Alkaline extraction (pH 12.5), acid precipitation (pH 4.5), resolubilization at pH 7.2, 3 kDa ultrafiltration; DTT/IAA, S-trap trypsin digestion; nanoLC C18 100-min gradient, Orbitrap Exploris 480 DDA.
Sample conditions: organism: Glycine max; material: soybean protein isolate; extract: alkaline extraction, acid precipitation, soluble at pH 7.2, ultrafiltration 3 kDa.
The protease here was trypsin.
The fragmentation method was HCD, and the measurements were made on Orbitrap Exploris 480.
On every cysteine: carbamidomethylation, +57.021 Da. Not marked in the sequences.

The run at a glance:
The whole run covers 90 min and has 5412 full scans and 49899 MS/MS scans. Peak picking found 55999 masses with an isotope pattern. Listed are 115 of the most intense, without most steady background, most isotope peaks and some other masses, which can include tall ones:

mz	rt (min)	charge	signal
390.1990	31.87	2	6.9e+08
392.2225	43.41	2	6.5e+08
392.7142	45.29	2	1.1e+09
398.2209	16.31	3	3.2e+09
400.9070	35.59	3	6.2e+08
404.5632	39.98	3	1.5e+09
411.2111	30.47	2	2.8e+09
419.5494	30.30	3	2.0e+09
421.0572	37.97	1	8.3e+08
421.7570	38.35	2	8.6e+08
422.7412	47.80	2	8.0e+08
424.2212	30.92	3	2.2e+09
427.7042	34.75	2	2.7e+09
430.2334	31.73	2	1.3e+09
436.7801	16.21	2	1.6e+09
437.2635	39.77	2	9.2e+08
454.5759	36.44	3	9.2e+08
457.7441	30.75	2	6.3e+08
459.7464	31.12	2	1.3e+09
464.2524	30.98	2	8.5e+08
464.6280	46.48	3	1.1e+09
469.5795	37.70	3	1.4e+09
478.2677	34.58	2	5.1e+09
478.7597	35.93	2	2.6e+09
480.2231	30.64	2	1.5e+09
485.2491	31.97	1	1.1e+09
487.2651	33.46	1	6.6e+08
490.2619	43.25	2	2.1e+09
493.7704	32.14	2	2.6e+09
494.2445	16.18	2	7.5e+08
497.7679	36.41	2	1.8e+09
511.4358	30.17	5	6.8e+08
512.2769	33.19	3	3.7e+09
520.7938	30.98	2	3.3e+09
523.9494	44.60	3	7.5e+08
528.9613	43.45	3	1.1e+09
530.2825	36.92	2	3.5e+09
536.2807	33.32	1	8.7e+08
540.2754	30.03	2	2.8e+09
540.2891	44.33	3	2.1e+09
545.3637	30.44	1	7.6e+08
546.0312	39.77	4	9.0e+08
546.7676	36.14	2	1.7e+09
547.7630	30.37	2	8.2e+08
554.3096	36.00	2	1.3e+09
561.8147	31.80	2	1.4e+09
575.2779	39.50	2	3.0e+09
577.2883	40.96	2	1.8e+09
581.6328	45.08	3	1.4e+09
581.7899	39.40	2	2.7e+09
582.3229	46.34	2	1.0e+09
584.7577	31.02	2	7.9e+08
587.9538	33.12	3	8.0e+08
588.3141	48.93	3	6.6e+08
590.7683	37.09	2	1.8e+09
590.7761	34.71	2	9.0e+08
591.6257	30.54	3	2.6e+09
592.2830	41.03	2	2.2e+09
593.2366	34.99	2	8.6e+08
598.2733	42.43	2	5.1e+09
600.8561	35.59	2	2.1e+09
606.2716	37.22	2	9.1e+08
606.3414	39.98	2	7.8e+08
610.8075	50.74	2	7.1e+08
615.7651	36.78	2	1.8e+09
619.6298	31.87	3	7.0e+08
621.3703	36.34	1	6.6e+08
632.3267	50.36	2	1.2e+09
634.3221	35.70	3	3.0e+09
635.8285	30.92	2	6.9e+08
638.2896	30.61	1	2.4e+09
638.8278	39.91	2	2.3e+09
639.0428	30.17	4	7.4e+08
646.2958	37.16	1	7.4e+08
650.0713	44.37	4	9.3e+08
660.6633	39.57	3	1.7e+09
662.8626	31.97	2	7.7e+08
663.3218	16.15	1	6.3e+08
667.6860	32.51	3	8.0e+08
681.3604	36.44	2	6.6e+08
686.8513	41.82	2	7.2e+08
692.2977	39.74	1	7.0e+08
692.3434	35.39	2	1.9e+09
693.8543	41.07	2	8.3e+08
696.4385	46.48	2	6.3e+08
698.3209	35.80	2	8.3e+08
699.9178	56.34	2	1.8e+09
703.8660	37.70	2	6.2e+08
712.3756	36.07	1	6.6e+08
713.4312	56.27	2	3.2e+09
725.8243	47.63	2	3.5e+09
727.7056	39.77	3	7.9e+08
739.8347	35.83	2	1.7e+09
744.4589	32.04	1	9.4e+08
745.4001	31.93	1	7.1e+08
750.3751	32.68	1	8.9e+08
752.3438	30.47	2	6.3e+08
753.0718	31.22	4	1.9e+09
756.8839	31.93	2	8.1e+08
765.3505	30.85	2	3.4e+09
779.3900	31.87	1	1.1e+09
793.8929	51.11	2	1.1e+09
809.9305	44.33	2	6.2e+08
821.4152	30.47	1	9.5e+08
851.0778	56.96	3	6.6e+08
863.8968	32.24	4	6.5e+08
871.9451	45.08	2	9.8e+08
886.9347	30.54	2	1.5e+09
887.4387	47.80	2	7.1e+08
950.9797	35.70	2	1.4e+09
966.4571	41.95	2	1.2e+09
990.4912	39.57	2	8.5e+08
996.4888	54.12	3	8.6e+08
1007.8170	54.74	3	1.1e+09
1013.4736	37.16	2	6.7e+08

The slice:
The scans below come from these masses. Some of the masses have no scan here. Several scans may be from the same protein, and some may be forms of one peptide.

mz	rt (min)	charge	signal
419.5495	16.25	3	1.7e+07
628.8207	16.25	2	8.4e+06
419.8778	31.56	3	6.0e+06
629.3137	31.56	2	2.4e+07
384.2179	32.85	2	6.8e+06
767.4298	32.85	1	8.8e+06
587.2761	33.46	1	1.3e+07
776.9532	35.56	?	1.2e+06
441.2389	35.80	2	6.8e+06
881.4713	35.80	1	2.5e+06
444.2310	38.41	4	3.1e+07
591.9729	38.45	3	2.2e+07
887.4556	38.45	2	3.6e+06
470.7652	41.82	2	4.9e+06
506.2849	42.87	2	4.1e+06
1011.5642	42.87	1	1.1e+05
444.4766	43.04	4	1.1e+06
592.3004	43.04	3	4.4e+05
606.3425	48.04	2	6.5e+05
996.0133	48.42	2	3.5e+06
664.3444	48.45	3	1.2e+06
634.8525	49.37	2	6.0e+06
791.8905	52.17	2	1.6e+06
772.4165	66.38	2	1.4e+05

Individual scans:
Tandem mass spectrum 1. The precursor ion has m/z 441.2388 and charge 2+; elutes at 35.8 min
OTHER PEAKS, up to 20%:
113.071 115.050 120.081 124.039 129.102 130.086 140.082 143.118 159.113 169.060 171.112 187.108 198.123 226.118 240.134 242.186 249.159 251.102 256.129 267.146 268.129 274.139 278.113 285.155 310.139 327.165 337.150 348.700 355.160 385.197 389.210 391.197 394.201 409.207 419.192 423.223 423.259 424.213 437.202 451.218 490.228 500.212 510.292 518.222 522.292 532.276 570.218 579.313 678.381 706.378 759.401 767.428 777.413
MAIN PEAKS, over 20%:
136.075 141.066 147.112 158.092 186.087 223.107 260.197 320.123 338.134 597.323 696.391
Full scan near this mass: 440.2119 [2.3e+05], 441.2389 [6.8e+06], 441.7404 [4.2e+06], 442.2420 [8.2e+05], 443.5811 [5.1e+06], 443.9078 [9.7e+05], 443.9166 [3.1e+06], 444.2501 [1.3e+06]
Annotation: 147.112: y1, 260.197: y2, 423.259: y3, 510.292: y4, 597.323: y5, 696.391: y6, 348.700: y6++, 767.428: y7, 186.087: b2, 285.155: b3, 129.102: y1-H2O, 130.086: y1-NH3, 242.186: y2-H2O, 579.313: y5-H2O, 678.381: y6-H2O, 169.060: b2-NH3, 267.146: b3-H2O, 268.129: b3-NH3, 355.160: b4-NH3, 158.092: a2, 143.118: AV-CO internal, 159.113: VS-CO internal, 171.112: AV internal, 187.108: VS internal, 223.107: SY-CO internal, 251.102: SY internal, 256.129: VSS-H2O internal, 274.139: VSS internal, 320.123: SSY-H2O internal, 338.134: SSY internal, 437.202: VSSY internal, 451.218: SSYI internal, 136.075: immonium Y
Candidate sequences:
- NAVSSYIK: 99%
Protein: Glycinin G5 (GY5, P04347)

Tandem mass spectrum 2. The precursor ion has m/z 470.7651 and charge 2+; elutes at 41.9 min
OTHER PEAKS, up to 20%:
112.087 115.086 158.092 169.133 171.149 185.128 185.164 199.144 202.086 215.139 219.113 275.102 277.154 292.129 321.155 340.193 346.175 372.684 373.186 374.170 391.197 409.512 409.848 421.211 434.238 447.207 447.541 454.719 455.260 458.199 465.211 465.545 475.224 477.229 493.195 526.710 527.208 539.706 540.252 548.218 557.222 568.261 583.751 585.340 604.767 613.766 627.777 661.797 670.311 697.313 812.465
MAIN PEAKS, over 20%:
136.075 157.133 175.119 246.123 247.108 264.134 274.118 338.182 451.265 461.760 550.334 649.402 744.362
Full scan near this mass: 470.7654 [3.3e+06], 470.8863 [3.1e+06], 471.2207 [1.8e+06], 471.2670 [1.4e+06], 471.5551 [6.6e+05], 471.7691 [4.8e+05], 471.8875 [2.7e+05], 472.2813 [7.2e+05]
Annotation: 175.119: y1, 338.182: y2, 451.265: y3, 550.334: y4, 649.402: y5, 812.465: y6, 292.129: b2, 391.197: b3, 158.092: y1-NH3, 321.155: y2-NH3, 434.238: y3-NH3, 274.118: b2-H2O, 275.102: b2-NH3, 373.186: b3-H2O, 374.170: b3-NH3, 585.340: b5-H2O, 264.134: a2, 461.760: precursor-H2O++, 171.149: VV-CO internal, 199.144: VV internal, 277.154: LY internal, 112.087: immonium R-NH3, 136.075: immonium Y
Candidate sequences:
- QYVVLYR: 99%
Protein: Glycinin G5 (GY5, P04347)

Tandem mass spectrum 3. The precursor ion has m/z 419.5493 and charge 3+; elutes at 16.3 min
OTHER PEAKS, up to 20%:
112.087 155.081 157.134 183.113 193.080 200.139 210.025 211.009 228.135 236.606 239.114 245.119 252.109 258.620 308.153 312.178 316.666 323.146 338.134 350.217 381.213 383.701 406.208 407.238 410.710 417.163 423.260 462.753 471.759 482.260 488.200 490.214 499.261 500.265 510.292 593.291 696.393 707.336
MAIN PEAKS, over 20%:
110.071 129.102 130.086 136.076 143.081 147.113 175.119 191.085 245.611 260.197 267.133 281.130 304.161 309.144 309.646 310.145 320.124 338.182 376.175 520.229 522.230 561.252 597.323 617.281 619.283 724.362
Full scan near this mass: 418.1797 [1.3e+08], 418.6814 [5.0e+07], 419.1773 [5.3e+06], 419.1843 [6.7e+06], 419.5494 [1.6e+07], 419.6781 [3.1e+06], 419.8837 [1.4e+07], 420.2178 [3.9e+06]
Compared with scan 1, the neutral mass is about 375.16 Da heavier. The peaks in common include scan 1's y1, y2, y3, y4, y5 and y6. Shifted by that mass: scan 1's b2 to 561.252 (b5 here).
Annotation: 147.113: y1, 260.197: y2, 423.260: y3, 510.292: y4, 597.323: y5, 696.393: y6, 239.114: b2, 376.175: b3, 490.214: b4, 245.611: b4++, 561.252: b5, 281.130: b5++, 129.102: y1-H2O, 130.086: y1-NH3, 236.606: b4-H2O++, 320.124: SSY-H2O internal, 323.146: HNA internal, 338.134: SSY internal, 110.071: immonium H, 136.076: immonium Y
Candidate sequences:
- THHNAVSSYIK: 99%
Protein: Glycinin G5 (GY5, P04347)

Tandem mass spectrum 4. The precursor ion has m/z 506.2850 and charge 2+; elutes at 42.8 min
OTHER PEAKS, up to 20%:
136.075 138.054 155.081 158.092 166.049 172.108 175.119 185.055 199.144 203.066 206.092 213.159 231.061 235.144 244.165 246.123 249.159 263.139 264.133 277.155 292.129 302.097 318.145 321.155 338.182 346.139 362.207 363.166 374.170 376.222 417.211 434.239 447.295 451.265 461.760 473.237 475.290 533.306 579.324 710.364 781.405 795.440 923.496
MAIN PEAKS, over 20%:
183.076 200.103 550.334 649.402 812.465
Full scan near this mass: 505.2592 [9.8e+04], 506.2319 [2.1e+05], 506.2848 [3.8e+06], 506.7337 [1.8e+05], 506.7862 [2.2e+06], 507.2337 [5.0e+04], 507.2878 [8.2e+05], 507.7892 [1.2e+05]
Relative to scan 2, this peptide measures about 71.04 Da heavier. Shared peaks include that scan's y1, y2, y3, y4, y5 and y6. Moved by the same mass: scan 2's b2 to 363.166 (b3 here).
Annotation: 175.119: y1, 338.182: y2, 451.265: y3, 550.334: y4, 649.402: y5, 812.465: y6, 200.103: b2, 363.166: b3, 158.092: y1-NH3, 321.155: y2-NH3, 434.239: y3-NH3, 533.306: y4-NH3, 795.440: y6-NH3, 923.496: y7-NH3, 183.076: b2-NH3, 346.139: b3-NH3, 172.108: a2, 199.144: VV internal, 213.159: VL internal, 235.144: YV-CO internal, 249.159: LY-CO internal, 263.139: YV internal, 264.133: QY-CO internal, 277.155: LY internal, 292.129: QY internal, 362.207: YVV internal, 376.222: VLY internal, 475.290: YVVL internal, 136.075: immonium Y
Candidate sequences:
- AQYVVLYR: 99%
Protein: Glycinin G5 (GY5, P04347)

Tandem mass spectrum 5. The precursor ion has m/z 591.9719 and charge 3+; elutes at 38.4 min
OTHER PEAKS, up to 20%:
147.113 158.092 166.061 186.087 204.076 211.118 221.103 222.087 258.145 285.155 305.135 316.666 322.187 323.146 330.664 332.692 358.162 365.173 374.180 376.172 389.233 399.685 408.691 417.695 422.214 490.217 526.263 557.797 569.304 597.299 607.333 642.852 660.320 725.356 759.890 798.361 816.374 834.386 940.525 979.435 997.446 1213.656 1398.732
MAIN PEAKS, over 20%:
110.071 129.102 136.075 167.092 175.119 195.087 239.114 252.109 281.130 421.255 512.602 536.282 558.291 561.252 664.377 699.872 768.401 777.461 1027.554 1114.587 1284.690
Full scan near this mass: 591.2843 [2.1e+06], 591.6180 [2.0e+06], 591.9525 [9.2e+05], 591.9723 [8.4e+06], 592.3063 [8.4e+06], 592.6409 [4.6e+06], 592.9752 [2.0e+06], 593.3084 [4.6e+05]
Against scan 3, this peptide measures about 517.27 Da heavier. Shared peaks include scan 3's b2, b3, b4, b5 and b5++. Moved by the same mass: that scan's y1 to 664.377 (y5 here), y2 to 777.461 (y6 here), y3 to 940.525 (y7 here), y4 to 1027.554 (y8 here), y5 to 1114.587 (y9 here).
Annotation: 175.119: y1, 322.187: y2, 421.255: y3, 536.282: y4, 664.377: y5, 332.692: y5++, 777.461: y6, 389.233: y6++, 940.525: y7, 1027.554: y8, 1114.587: y9, 557.797: y9++, 1213.656: y10, 607.333: y10++, 1284.690: y11, 642.852: y11++, 1398.732: y12, 699.872: y12++, 768.401: y13++, 512.602: y13+++, 558.291: y14+++, 239.114: b2, 376.172: b3, 490.217: b4, 561.252: b5, 281.130: b5++, 660.320: b6, 330.664: b6++, 374.180: b7++, 834.386: b8, 417.695: b8++, 997.446: b9, 158.092: y1-NH3, 759.890: y13-NH3++, 221.103: b2-H2O, 358.162: b3-H2O, 365.173: b7-H2O++, 816.374: b8-H2O, 408.691: b8-H2O++, 979.435: b9-H2O, 211.118: a2, 186.087: NA internal, 252.109: HN internal, 258.145: AVS internal, 285.155: NAV internal, 323.146: HNA internal, 422.214: HNAV internal, 110.071: immonium H, 136.075: immonium Y
Candidate sequences:
- THHNAVSSYIKDVFR: 99%
Protein: Glycinin G5 (GY5, P04347)

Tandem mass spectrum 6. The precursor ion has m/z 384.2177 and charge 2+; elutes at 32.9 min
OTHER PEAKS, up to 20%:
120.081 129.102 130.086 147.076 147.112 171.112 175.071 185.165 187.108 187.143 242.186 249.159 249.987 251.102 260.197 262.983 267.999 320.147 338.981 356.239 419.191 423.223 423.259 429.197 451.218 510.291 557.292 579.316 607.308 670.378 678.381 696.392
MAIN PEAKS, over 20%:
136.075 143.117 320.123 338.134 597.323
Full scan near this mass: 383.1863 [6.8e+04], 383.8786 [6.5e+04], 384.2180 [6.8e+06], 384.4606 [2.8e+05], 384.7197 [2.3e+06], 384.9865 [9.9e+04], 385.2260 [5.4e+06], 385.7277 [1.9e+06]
Compared with scan 1, the neutral mass is about 114.04 Da lighter. Shared peaks include scan 1's y1, y2, y3, y4, y5 and y6. Moved by the same mass: that scan's b3 to 171.112 (b2 here).
Annotation: 147.112: y1, 260.197: y2, 423.259: y3, 510.291: y4, 597.323: y5, 696.392: y6, 171.112: b2, 129.102: y1-H2O, 130.086: y1-NH3, 242.186: y2-H2O, 579.316: y5-H2O, 678.381: y6-H2O, 143.117: a2, 147.076: SS-CO internal, 175.071: SS internal, 187.108: VS internal, 251.102: SY internal, 320.123: SSY-H2O internal, 338.134: SSY internal, 451.218: SSYI internal, 136.075: immonium Y
Candidate sequences:
- AVSSYIK: 99%
Protein: Glycinin G5 (GY5, P04347)

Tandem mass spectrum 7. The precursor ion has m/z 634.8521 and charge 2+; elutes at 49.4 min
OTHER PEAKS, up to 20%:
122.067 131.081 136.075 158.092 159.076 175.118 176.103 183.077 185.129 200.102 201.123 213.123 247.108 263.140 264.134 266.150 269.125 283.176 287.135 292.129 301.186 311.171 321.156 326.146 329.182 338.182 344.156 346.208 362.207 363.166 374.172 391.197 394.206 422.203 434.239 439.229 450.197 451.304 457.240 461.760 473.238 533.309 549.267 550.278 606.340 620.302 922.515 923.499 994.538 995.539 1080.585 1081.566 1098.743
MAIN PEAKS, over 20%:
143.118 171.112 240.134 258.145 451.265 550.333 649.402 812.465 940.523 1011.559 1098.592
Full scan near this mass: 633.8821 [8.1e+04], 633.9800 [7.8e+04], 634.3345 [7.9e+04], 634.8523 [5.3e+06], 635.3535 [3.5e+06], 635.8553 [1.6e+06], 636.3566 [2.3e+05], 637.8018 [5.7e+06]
Against scan 4, the neutral mass is about 257.13 Da heavier. The peaks in common include scan 4's y1, y2, y3, y4, y5 and y6. Moved by the same mass: scan 4's b2 to 457.240 (b5 here), b3 to 620.302 (b6 here).
Annotation: 175.118: y1, 338.182: y2, 451.265: y3, 550.333: y4, 649.402: y5, 812.465: y6, 940.523: y7, 1011.559: y8, 1098.592: y9, 606.340: y10++, 171.112: b2, 258.145: b3, 329.182: b4, 457.240: b5, 620.302: b6, 158.092: y1-NH3, 321.156: y2-NH3, 434.239: y3-NH3, 533.309: y4-NH3, 923.499: y7-NH3, 994.538: y8-NH3, 1080.585: y9-H2O, 1081.566: y9-NH3, 240.134: b3-H2O, 311.171: b4-H2O, 439.229: b5-H2O, 143.118: a2, 301.186: a4, 131.081: SA-CO internal, 159.076: SA internal, 200.102: AQ internal, 201.123: LS internal, 263.140: YV internal, 264.134: QY-CO internal, 269.125: SAQ-H2O internal, 287.135: SAQ internal, 292.129: QY internal, 362.207: YVV internal, 363.166: AQY internal, 391.197: QYV internal, 450.197: SAQY internal, 136.075: immonium Y, 995.539: y8-NH3 M+1
Candidate sequences:
- GLSAQYVVLYR: 99%
Protein: Glycinin G5 (GY5, P04347)

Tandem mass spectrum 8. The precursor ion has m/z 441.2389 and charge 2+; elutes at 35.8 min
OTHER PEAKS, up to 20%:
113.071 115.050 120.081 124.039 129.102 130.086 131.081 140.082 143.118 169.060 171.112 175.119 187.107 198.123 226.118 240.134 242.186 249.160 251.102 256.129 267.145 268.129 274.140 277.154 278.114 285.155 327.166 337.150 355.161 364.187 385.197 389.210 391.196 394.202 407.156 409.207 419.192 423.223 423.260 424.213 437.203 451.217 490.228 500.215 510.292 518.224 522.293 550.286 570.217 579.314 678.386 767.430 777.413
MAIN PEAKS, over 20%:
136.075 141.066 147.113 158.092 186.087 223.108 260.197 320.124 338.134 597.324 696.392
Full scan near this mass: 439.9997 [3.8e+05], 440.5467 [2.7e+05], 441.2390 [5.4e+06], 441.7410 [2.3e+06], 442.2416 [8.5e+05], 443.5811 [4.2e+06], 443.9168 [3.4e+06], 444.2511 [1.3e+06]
The same precursor as scan 1 and at about the same time. Recurring here: scan 1's b3, y1, y2, y3, y4, y5, y6 and y7.
Annotation: 147.113: y1, 260.197: y2, 423.260: y3, 510.292: y4, 597.324: y5, 696.392: y6, 767.430: y7, 186.087: b2, 285.155: b3, 129.102: y1-H2O, 130.086: y1-NH3, 242.186: y2-H2O, 579.314: y5-H2O, 678.386: y6-H2O, 169.060: b2-NH3, 267.145: b3-H2O, 268.129: b3-NH3, 355.161: b4-NH3, 158.092: a2, 143.118: AV-CO internal, 171.112: AV internal, 187.107: VS internal, 223.108: SY-CO internal, 249.160: YI-CO internal, 251.102: SY internal, 256.129: VSS-H2O internal, 274.140: VSS internal, 277.154: YI internal, 320.124: SSY-H2O internal, 338.134: SSY internal, 364.187: SYI internal, 437.203: VSSY internal, 451.217: SSYI internal, 136.075: immonium Y
Candidate sequences:
- NAVSSYIK: 99%
Protein: Glycinin G5 (GY5, P04347)

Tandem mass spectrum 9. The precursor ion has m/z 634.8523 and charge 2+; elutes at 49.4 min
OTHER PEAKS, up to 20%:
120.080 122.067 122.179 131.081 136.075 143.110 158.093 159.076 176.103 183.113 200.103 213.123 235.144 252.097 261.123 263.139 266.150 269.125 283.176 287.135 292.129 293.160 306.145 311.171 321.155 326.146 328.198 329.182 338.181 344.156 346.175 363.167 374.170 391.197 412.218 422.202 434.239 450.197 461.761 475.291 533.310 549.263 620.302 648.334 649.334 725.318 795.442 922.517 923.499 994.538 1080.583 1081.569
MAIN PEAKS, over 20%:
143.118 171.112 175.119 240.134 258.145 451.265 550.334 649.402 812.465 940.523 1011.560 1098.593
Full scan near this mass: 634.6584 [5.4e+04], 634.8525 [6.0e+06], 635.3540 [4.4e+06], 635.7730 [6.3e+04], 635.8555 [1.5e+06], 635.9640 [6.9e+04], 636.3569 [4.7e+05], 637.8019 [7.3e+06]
The same precursor as scan 7 and at about the same time. The peaks in common include that scan's y2, y3, y4, y5, y6, y7, y8 and y9.
Annotation: 175.119: y1, 338.181: y2, 451.265: y3, 550.334: y4, 649.402: y5, 812.465: y6, 940.523: y7, 1011.560: y8, 1098.593: y9, 171.112: b2, 258.145: b3, 329.182: b4, 620.302: b6, 158.093: y1-NH3, 321.155: y2-NH3, 434.239: y3-NH3, 533.310: y4-NH3, 795.442: y6-NH3, 923.499: y7-NH3, 994.538: y8-NH3, 1080.583: y9-H2O, 1081.569: y9-NH3, 240.134: b3-H2O, 311.171: b4-H2O, 143.118: a2, 131.081: SA-CO internal, 159.076: SA internal, 200.103: AQ internal, 235.144: YV-CO internal, 263.139: YV internal, 269.125: SAQ-H2O internal, 287.135: SAQ internal, 292.129: QY internal, 363.167: AQY internal, 391.197: QYV internal, 450.197: SAQY internal, 475.291: YVVL internal, 136.075: immonium Y
Candidate sequences:
- GLSAQYVVLYR: 99%
Protein: Glycinin G5 (GY5, P04347)

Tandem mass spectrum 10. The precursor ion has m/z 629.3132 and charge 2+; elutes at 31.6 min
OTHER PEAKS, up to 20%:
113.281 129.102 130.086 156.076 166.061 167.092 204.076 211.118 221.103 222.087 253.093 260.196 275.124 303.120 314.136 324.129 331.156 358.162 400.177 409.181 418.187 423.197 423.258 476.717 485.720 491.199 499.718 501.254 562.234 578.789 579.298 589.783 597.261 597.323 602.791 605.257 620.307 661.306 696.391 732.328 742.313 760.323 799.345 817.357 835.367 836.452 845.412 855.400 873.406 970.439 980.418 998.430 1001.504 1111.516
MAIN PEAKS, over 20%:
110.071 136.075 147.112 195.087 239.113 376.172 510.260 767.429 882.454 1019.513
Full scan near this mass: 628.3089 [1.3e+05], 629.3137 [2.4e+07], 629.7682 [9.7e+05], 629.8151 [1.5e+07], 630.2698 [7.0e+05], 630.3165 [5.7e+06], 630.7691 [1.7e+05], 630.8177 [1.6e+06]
Relative to scan 3, the neutral mass is about 0.99 Da heavier. The peaks in common include that scan's b2, b3, y1, y2, y3, y5 and y6. Shifted by that mass: scan 3's b4 to 491.199, b5 to 562.234.
Annotation: 147.112: y1, 260.196: y2, 423.258: y3, 597.323: y5, 696.391: y6, 767.429: y7, 882.454: y8, 1019.513: y9, 510.260: y9++, 578.789: y10++, 239.113: b2, 376.172: b3, 491.199: b4, 562.234: b5, 661.306: b6, 331.156: b6++, 835.367: b8, 418.187: b8++, 998.430: b9, 499.718: b9++, 1111.516: b10, 129.102: y1-H2O, 130.086: y1-NH3, 1001.504: y9-H2O, 501.254: y9-H2O++, 221.103: b2-H2O, 358.162: b3-H2O, 817.357: b8-H2O, 409.181: b8-H2O++, 980.418: b9-H2O, 211.118: a2, 970.439: a9, 620.307: precursor-H2O++, 253.093: HN[+0.9840] internal, 275.124: HH internal, 324.129: HN[+0.9840]A internal, 423.197: HN[+0.9840]AV internal, 110.071: immonium H, 136.075: immonium Y
Candidate sequences:
- THHN[+0.9840]AVSSYIK: 99%
Protein: Glycinin G5 (GY5, P04347)

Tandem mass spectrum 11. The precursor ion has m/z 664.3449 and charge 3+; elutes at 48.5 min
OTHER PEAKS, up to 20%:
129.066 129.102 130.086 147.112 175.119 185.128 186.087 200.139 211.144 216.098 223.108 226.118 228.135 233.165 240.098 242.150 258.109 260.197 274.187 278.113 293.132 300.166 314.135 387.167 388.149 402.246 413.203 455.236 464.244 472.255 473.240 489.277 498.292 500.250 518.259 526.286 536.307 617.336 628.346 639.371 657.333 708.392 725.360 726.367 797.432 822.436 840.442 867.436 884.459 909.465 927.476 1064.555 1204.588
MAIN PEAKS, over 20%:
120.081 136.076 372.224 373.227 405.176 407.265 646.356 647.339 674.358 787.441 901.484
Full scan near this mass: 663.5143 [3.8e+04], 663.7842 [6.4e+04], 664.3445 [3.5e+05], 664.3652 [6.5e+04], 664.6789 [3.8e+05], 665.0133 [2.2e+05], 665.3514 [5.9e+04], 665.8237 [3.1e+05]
Annotation: 175.119: y1, 274.187: y2, 402.246: y3, 489.277: y4, 617.336: y5, 674.358: y6, 787.441: y7, 901.484: y8, 1064.555: y9, 211.144: b2, 526.286: b5, 639.371: b6, 840.442: b8, 927.476: b9, 1204.588: b11, 472.255: y4-NH3, 300.166: y5-H2O++, 657.333: y6-NH3, 884.459: y8-NH3, 708.392: b7-H2O, 822.436: b8-H2O, 909.465: b9-H2O, 498.292: a5, 314.135: PSE internal, 413.203: PSEV internal, 136.076: immonium Y
Candidate sequences:
- IPSEVLSNSYNLGQSQVR: 99%
Protein: Glycinin G5 (GY5, P04347)

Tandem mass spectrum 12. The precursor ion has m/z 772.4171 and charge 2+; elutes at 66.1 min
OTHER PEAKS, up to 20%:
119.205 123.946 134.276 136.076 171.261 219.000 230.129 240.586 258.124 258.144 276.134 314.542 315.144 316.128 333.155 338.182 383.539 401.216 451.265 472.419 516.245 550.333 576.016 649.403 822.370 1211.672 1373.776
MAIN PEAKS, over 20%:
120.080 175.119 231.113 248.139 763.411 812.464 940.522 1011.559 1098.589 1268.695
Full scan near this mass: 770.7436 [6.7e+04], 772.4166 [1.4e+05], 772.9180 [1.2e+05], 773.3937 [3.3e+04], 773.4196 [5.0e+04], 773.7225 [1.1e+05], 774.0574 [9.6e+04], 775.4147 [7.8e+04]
Relative to scan 9, this peptide measures about 275.13 Da heavier. Shared peaks include scan 9's y2, y3, y4, y5, y6, y7, y8 and y9.
Annotation: 175.119: y1, 338.182: y2, 451.265: y3, 550.333: y4, 649.403: y5, 812.464: y6, 940.522: y7, 1011.559: y8, 1098.589: y9, 1211.672: y10, 1268.695: y11, 276.134: b2, 333.155: b3, 258.124: b2-H2O, 315.144: b3-H2O, 316.128: b3-NH3, 516.245: b5-NH3, 248.139: a2, 763.411: precursor-H2O++, 258.144: GLS internal, 120.080: immonium F, 136.076: immonium Y
Candidate sequences:
- QFGLSAQYVVLYR: 99%
Protein: Glycinin G5 (GY5, P04347)

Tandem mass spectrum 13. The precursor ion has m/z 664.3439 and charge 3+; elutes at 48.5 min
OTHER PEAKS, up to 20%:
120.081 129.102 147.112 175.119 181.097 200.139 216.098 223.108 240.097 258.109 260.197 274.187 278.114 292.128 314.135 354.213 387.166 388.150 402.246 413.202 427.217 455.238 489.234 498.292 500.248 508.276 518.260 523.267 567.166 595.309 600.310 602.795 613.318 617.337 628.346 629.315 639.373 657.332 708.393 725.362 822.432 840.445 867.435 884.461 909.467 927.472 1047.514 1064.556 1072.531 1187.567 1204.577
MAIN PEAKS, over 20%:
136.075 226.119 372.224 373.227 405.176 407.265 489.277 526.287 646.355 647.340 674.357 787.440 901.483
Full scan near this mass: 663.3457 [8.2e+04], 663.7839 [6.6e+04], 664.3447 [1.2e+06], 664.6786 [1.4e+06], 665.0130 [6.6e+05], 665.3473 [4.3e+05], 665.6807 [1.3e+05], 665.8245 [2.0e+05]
The same precursor as scan 11 and at about the same time. Shared peaks include that scan's y2, y3, y4, y5, y6, y7, y8 and y9.
Annotation: 175.119: y1, 274.187: y2, 402.246: y3, 489.277: y4, 617.337: y5, 674.357: y6, 787.440: y7, 901.483: y8, 1064.556: y9, 427.217: b4, 526.287: b5, 639.373: b6, 840.445: b8, 927.472: b9, 1204.577: b11, 600.310: y5-NH3, 657.332: y6-NH3, 884.461: y8-NH3, 1047.514: y9-NH3, 508.276: b5-H2O, 708.393: b7-H2O, 822.432: b8-H2O, 909.467: b9-H2O, 1072.531: b10-H2O, 1187.567: b11-NH3, 498.292: a5, 216.098: QS internal, 278.114: YN internal, 314.135: PSE internal, 413.202: PSEV internal, 613.318: PSEVLS internal, 136.075: immonium Y
Candidate sequences:
- IPSEVLSNSYNLGQSQVR: 99%
Protein: Glycinin G5 (GY5, P04347)

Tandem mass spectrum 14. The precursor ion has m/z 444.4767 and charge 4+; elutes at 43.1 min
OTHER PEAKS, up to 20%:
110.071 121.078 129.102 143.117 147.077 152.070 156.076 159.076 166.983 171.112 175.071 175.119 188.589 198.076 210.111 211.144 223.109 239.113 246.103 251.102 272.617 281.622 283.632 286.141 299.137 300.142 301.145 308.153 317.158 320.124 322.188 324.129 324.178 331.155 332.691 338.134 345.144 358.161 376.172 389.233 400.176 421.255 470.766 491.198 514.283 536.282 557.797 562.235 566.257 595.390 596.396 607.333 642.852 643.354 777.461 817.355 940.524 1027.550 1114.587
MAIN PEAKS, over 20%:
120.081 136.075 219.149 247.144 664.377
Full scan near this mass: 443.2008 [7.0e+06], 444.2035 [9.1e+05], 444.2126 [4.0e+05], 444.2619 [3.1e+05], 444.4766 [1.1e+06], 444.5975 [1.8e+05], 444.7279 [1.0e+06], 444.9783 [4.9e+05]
Against scan 5, this peptide measures about 0.98 Da heavier. Shared peaks include scan 5's y6, y6++, y7, y8, y9, y9++, y10++ and y11++. Moved by the same mass, divided by the ion's charge: scan 5's b4 to 491.198, b5 to 562.235, b5++ to 281.622, b6++ to 331.155.
Annotation: 175.119: y1, 322.188: y2, 421.255: y3, 536.282: y4, 664.377: y5, 332.691: y5++, 777.461: y6, 389.233: y6++, 940.524: y7, 470.766: y7++, 1027.550: y8, 514.283: y8++, 1114.587: y9, 557.797: y9++, 607.333: y10++, 642.852: y11++, 239.113: b2, 376.172: b3, 188.589: b3++, 491.198: b4, 246.103: b4++, 562.235: b5, 281.622: b5++, 331.155: b6++, 324.178: y5-NH3++, 358.161: b3-H2O, 272.617: b5-H2O++, 817.355: b8-H2O, 143.117: AV-CO internal, 147.077: SS-CO internal, 171.112: AV internal, 175.071: SS internal, 219.149: VF-CO internal, 223.109: SY-CO internal, 247.144: VF internal, 251.102: SY internal, 286.141: N[+0.9840]AV internal, 320.124: SSY-H2O internal, 324.129: HN[+0.9840]A internal, 338.134: SSY internal, 110.071: immonium H, 120.081: immonium F, 136.075: immonium Y, 643.354: y11++ M+1
Candidate sequences:
- THHN[+0.9840]AVSSYIKDVFR: 99%
Protein: Glycinin G5 (GY5, P04347)

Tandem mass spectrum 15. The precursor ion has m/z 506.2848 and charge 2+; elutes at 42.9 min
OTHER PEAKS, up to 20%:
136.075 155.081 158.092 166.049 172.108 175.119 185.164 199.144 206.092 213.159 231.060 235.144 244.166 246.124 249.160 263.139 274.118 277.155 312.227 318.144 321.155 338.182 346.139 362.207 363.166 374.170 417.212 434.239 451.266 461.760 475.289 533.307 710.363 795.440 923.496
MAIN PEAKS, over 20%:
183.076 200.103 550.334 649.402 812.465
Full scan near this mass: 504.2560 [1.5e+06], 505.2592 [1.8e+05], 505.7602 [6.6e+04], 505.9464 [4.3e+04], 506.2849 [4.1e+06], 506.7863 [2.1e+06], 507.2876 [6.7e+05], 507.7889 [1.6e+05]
The same precursor as scan 4 and at about the same time. Shared peaks include that scan's b2, b3, y1, y2, y3, y4, y5 and y6.
Annotation: 175.119: y1, 338.182: y2, 451.266: y3, 550.334: y4, 649.402: y5, 812.465: y6, 200.103: b2, 363.166: b3, 158.092: y1-NH3, 321.155: y2-NH3, 434.239: y3-NH3, 533.307: y4-NH3, 795.440: y6-NH3, 923.496: y7-NH3, 183.076: b2-NH3, 346.139: b3-NH3, 172.108: a2, 185.164: VL-CO internal, 199.144: VV internal, 213.159: VL internal, 235.144: YV-CO internal, 249.160: LY-CO internal, 263.139: YV internal, 277.155: LY internal, 312.227: VVL internal, 362.207: YVV internal, 475.289: YVVL internal, 136.075: immonium Y
Candidate sequences:
- AQYVVLYR: 99%
Protein: Glycinin G5 (GY5, P04347)

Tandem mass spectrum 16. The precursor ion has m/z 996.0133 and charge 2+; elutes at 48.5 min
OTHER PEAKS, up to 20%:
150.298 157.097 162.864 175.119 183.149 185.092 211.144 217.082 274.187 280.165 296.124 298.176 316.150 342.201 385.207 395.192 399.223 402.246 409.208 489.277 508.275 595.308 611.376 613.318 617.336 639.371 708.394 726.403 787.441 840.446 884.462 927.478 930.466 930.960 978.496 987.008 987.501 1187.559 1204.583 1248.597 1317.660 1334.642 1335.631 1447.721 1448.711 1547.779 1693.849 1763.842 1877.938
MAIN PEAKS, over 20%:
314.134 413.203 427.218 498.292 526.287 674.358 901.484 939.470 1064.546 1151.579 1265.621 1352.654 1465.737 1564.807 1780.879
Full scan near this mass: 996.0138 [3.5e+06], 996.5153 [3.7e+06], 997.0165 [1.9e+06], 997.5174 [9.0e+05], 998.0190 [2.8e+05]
The same neutral mass as scan 11, at another charge and at about the same time. Recurring here: that scan's y2, y3, y4, y5, y6, y7, y8 and y9.
Annotation: 175.119: y1, 274.187: y2, 402.246: y3, 489.277: y4, 617.336: y5, 674.358: y6, 787.441: y7, 901.484: y8, 1064.546: y9, 1151.579: y10, 1265.621: y11, 1352.654: y12, 1465.737: y13, 1564.807: y14, 1693.849: y15, 1780.879: y16, 1877.938: y17, 939.470: y17++, 211.144: b2, 298.176: b3, 427.218: b4, 526.287: b5, 639.371: b6, 726.403: b7, 840.446: b8, 927.478: b9, 1204.583: b11, 1317.660: b12, 884.462: y8-NH3, 1248.597: y11-NH3, 1334.642: y12-H2O, 1335.631: y12-NH3, 1447.721: y13-H2O, 1448.711: y13-NH3, 1547.779: y14-NH3, 1763.842: y16-NH3, 930.466: y17-H2O++, 930.960: y17-NH3++, 280.165: b3-H2O, 409.208: b4-H2O, 508.275: b5-H2O, 708.394: b7-H2O, 1187.559: b11-NH3, 183.149: a2, 399.223: a4, 498.292: a5, 611.376: a6, 987.008: precursor-H2O++, 987.501: precursor-NH3++, 157.097: PS-CO internal, 185.092: PS internal, 217.082: SE internal, 296.124: PSE-H2O internal, 314.134: PSE internal, 316.150: SEV internal, 342.201: EVL internal, 413.203: PSEV internal, 613.318: PSEVLS internal
Candidate sequences:
- IPSEVLSNSYNLGQSQVR: 99%
Protein: Glycinin G5 (GY5, P04347)

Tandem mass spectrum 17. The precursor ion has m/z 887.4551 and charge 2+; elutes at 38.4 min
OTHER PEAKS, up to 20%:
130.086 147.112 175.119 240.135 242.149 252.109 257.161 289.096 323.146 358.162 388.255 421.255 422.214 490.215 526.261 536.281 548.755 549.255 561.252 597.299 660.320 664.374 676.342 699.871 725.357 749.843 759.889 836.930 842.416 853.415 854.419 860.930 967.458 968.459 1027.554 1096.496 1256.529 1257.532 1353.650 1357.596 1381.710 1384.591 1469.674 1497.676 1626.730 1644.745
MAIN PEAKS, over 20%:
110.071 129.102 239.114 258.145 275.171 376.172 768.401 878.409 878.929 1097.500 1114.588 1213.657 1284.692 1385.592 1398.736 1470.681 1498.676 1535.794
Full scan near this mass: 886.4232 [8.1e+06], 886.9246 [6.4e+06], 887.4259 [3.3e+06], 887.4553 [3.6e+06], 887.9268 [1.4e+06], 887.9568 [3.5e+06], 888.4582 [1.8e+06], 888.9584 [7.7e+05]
Same neutral mass as scan 5, in a different charge state and at about the same time. The peaks in common include scan 5's y5, y8, y9, y10, y11, y12, y12++ and y13++.
Annotation: 175.119: y1, 421.255: y3, 536.281: y4, 664.374: y5, 1027.554: y8, 1114.588: y9, 1213.657: y10, 1284.692: y11, 1398.736: y12, 699.871: y12++, 1535.794: y13, 768.401: y13++, 836.930: y14++, 239.114: b2, 376.172: b3, 490.215: b4, 561.252: b5, 660.320: b6, 1353.650: b12, 1381.710: y12-NH3, 759.889: y13-NH3++, 358.162: b3-H2O, 240.135: AVS-H2O internal, 252.109: HN internal, 258.145: AVS internal, 323.146: HNA internal, 422.214: HNAV internal, 110.071: immonium H
Candidate sequences:
- THHNAVSSYIKDVFR: 99%
Protein: Glycinin G5 (GY5, P04347)

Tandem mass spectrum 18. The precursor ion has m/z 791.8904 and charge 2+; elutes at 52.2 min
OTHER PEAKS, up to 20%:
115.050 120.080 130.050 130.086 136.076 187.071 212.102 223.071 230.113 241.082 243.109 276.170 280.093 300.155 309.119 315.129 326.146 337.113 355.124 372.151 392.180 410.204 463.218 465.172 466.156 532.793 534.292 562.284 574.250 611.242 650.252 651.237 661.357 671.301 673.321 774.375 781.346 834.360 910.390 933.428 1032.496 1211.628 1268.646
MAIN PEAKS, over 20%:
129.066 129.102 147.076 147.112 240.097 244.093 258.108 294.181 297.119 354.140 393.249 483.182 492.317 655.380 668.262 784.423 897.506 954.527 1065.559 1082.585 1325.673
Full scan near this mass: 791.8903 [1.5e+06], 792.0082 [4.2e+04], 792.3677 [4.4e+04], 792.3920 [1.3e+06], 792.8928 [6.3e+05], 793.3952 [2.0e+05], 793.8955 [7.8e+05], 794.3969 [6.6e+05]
Annotation: 147.112: y1, 294.181: y2, 393.249: y3, 492.317: y4, 655.380: y5, 784.423: y6, 897.506: y7, 954.527: y8, 1082.585: y9, 1211.628: y10, 1268.646: y11, 1325.673: y12, 258.108: b2, 315.129: b3, 372.151: b4, 129.102: y1-H2O, 130.086: y1-NH3, 276.170: y2-H2O, 1065.559: y9-NH3, 532.793: y9-H2O++, 240.097: b2-H2O, 241.082: b2-NH3, 297.119: b3-H2O, 354.140: b4-H2O, 355.124: b4-NH3, 483.182: b5-H2O, 611.242: b6-H2O, 668.262: b7-H2O, 781.346: b8-H2O, 910.390: b9-H2O, 230.113: a2, 115.050: GG internal, 187.071: GE internal, 243.109: QGG internal, 244.093: GGE internal, 300.155: GLE internal, 392.180: EYV internal, 463.218: GLEY internal, 120.080: immonium F, 136.076: immonium Y
Candidate sequences:
- EQGGEQGLEYVVFK: 99%
Protein: Glycinin G5 (GY5, P04347)

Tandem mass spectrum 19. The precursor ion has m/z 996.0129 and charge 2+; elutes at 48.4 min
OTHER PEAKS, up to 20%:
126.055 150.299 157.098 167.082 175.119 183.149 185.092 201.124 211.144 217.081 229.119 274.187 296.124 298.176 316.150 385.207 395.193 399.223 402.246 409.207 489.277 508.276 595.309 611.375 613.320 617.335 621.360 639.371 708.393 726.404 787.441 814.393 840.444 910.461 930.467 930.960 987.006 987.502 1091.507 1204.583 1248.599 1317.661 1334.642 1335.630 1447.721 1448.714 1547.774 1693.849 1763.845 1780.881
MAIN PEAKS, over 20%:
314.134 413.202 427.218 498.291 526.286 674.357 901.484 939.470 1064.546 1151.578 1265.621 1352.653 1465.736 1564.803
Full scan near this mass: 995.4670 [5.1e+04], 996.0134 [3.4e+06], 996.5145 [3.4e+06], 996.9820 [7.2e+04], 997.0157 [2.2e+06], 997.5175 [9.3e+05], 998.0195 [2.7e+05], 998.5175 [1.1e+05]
The same precursor as scan 16 and at about the same time. The peaks in common include scan 16's y10, y11, y12, y13, y14, y15, y16 and y17++.
Annotation: 175.119: y1, 274.187: y2, 402.246: y3, 489.277: y4, 617.335: y5, 674.357: y6, 787.441: y7, 901.484: y8, 1064.546: y9, 1151.578: y10, 1265.621: y11, 1352.653: y12, 1465.736: y13, 1564.803: y14, 1693.849: y15, 1780.881: y16, 939.470: y17++, 211.144: b2, 298.176: b3, 427.218: b4, 526.286: b5, 639.371: b6, 726.404: b7, 840.444: b8, 1204.583: b11, 1317.661: b12, 1248.599: y11-NH3, 1334.642: y12-H2O, 1335.630: y12-NH3, 1447.721: y13-H2O, 1448.714: y13-NH3, 1547.774: y14-NH3, 1763.845: y16-NH3, 930.467: y17-H2O++, 930.960: y17-NH3++, 409.207: b4-H2O, 508.276: b5-H2O, 621.360: b6-H2O, 708.393: b7-H2O, 183.149: a2, 399.223: a4, 498.291: a5, 611.375: a6, 987.006: precursor-H2O++, 987.502: precursor-NH3++, 157.098: PS-CO internal, 167.082: PS-H2O internal, 185.092: PS internal, 201.124: LS internal, 217.081: SE internal, 229.119: EV internal, 296.124: PSE-H2O internal, 314.134: PSE internal, 316.150: SEV internal, 413.202: PSEV internal, 613.320: PSEVLS internal
Candidate sequences:
- IPSEVLSNSYNLGQSQVR: 99%
Protein: Glycinin G5 (GY5, P04347)

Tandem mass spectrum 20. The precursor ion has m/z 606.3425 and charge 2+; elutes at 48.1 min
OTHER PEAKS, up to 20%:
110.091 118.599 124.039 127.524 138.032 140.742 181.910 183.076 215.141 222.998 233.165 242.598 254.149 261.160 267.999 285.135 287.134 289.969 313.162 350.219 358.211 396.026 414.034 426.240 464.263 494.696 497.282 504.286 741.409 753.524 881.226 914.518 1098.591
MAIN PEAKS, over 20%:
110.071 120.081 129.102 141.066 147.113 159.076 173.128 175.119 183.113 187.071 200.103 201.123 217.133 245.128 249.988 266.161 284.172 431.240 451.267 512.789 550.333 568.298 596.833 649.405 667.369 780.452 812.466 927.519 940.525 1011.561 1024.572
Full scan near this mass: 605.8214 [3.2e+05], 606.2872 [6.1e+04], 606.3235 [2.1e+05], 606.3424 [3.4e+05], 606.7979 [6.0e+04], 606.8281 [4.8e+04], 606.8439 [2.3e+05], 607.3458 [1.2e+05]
Compared with scan 7, the neutral mass is about 57.02 Da lighter. Shared peaks include that scan's y1, y3, y4, y5, y6, y7, y8 and y9. Moved by the same mass: that scan's b3 to 201.123 (b2 here).
Annotation: 175.119: y1, 451.267: y3, 550.333: y4, 649.405: y5, 812.466: y6, 940.525: y7, 1011.561: y8, 1098.591: y9, 201.123: b2, 183.113: b2-H2O, 254.149: b3-H2O, 173.128: a2, 287.134: SAQ internal
Candidate sequences:
- LSAQYVVLYR: 99%
Protein: Glycinin G5 (GY5, P04347)

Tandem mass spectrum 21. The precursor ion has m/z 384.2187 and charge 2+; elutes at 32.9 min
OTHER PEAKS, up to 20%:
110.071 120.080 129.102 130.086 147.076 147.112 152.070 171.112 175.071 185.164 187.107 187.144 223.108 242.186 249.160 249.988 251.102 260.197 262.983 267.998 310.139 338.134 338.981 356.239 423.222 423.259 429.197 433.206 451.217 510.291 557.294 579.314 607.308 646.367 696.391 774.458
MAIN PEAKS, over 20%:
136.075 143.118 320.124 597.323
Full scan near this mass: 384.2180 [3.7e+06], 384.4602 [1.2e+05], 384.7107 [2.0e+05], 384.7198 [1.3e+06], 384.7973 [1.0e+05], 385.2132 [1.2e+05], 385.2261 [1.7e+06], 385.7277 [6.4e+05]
The same precursor as scan 6 and at about the same time. Recurring here: that scan's b2, y1, y2, y3, y4, y5 and y6.
Annotation: 147.112: y1, 260.197: y2, 423.259: y3, 510.291: y4, 597.323: y5, 696.391: y6, 171.112: b2, 129.102: y1-H2O, 130.086: y1-NH3, 242.186: y2-H2O, 579.314: y5-H2O, 143.118: a2, 147.076: SS-CO internal, 175.071: SS internal, 187.107: VS internal, 223.108: SY-CO internal, 251.102: SY internal, 320.124: SSY-H2O internal, 338.134: SSY internal, 451.217: SSYI internal, 136.075: immonium Y
Candidate sequences:
- AVSSYIK: 99%
Protein: Glycinin G5 (GY5, P04347)

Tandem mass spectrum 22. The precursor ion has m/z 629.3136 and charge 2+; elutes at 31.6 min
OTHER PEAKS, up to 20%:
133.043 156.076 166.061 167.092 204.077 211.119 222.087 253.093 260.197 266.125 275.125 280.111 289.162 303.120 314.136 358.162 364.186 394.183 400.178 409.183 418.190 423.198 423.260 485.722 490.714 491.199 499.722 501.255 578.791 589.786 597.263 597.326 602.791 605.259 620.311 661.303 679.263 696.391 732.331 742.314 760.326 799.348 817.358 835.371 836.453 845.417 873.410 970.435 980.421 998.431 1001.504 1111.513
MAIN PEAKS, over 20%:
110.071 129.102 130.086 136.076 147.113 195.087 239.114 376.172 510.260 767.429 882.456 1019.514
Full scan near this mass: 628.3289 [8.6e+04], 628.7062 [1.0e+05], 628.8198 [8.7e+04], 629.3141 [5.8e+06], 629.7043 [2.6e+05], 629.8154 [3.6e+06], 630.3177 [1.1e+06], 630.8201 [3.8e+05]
Same precursor as scan 10 and at about the same time. The peaks in common include that scan's y3, y5, y6, y7, y8, y9, y9++ and y10++.
Annotation: 147.113: y1, 260.197: y2, 423.260: y3, 597.326: y5, 696.391: y6, 767.429: y7, 882.456: y8, 1019.514: y9, 510.260: y9++, 578.791: y10++, 239.114: b2, 376.172: b3, 491.199: b4, 661.303: b6, 835.371: b8, 418.190: b8++, 998.431: b9, 499.722: b9++, 1111.513: b10, 129.102: y1-H2O, 130.086: y1-NH3, 1001.504: y9-H2O, 501.255: y9-H2O++, 358.162: b3-H2O, 817.358: b8-H2O, 409.183: b8-H2O++, 980.421: b9-H2O, 490.714: b9-H2O++, 211.119: a2, 970.435: a9, 620.311: precursor-H2O++, 253.093: HN[+0.9840] internal, 275.125: HH internal, 364.186: SYI internal, 423.198: HN[+0.9840]AV internal, 110.071: immonium H, 136.076: immonium Y
Candidate sequences:
- THHN[+0.9840]AVSSYIK: 99%
Protein: Glycinin G5 (GY5, P04347)

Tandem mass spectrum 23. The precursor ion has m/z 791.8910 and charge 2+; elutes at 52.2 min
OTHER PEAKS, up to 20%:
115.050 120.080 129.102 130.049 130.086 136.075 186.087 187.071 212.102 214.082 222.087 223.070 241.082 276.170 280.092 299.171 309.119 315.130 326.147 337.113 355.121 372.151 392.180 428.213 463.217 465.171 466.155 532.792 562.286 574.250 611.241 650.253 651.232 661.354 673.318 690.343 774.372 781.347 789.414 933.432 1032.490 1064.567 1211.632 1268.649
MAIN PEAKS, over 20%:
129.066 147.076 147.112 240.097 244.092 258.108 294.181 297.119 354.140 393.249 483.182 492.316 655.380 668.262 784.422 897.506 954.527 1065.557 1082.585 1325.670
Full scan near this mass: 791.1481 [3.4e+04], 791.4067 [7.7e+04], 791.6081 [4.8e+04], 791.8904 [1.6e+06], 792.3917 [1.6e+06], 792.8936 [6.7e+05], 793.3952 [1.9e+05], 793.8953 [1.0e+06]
The same precursor as scan 18 and at about the same time. Recurring here: scan 18's y5, y6, y7, y8, y9, y10, y11 and y12.
Annotation: 147.112: y1, 294.181: y2, 393.249: y3, 492.316: y4, 655.380: y5, 784.422: y6, 897.506: y7, 954.527: y8, 1082.585: y9, 1211.632: y10, 1268.649: y11, 1325.670: y12, 258.108: b2, 315.130: b3, 372.151: b4, 129.102: y1-H2O, 130.086: y1-NH3, 276.170: y2-H2O, 1064.567: y9-H2O, 1065.557: y9-NH3, 532.792: y9-H2O++, 240.097: b2-H2O, 241.082: b2-NH3, 297.119: b3-H2O, 354.140: b4-H2O, 355.121: b4-NH3, 483.182: b5-H2O, 611.241: b6-H2O, 668.262: b7-H2O, 781.347: b8-H2O, 115.050: GG internal, 186.087: QG internal, 187.071: GE internal, 244.092: GGE internal, 299.171: QGL internal, 392.180: EYV internal, 428.213: EQGL internal, 463.217: GLEY internal, 120.080: immonium F, 136.075: immonium Y
Candidate sequences:
- EQGGEQGLEYVVFK: 99%
Protein: Glycinin G5 (GY5, P04347)

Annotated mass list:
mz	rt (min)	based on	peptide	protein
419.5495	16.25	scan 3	THHNAVSSYIK	GY5
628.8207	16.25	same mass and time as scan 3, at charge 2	THHNAVSSYIK	GY5
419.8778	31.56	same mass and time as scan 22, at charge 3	THHN[+0.9840]AVSSYIK	GY5
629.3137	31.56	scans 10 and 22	THHN[+0.9840]AVSSYIK	GY5
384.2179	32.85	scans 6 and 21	AVSSYIK	GY5
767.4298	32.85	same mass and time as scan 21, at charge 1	AVSSYIK	GY5
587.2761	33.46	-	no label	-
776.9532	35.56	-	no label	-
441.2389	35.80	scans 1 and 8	NAVSSYIK	GY5
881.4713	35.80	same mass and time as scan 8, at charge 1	NAVSSYIK	GY5
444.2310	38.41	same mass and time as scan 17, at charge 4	THHNAVSSYIKDVFR	GY5
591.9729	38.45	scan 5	THHNAVSSYIKDVFR	GY5
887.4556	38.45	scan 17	THHNAVSSYIKDVFR	GY5
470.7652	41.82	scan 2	QYVVLYR	GY5
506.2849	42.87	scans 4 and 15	AQYVVLYR	GY5
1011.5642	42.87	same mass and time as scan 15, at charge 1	AQYVVLYR	GY5
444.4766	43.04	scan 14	THHN[+0.9840]AVSSYIKDVFR	GY5
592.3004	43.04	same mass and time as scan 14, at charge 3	THHN[+0.9840]AVSSYIKDVFR	GY5
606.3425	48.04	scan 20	LSAQYVVLYR	GY5
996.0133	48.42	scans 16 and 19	IPSEVLSNSYNLGQSQVR	GY5
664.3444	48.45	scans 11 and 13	IPSEVLSNSYNLGQSQVR	GY5
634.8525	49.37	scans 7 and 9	GLSAQYVVLYR	GY5
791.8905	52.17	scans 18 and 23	EQGGEQGLEYVVFK	GY5
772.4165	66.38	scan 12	QFGLSAQYVVLYR	GY5

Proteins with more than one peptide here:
- Scans 1, 2, 3, 4, 5, 6, 7, 8, 9, 10, 11, 12, 13, 14, 15, 16, 17, 18, 19, 20, 21, 22 and 23: 11 peptides of Glycinin G5 (GY5, P04347). These scans cover residues 388-400, 455-483 and 485-502 of its 516 residues.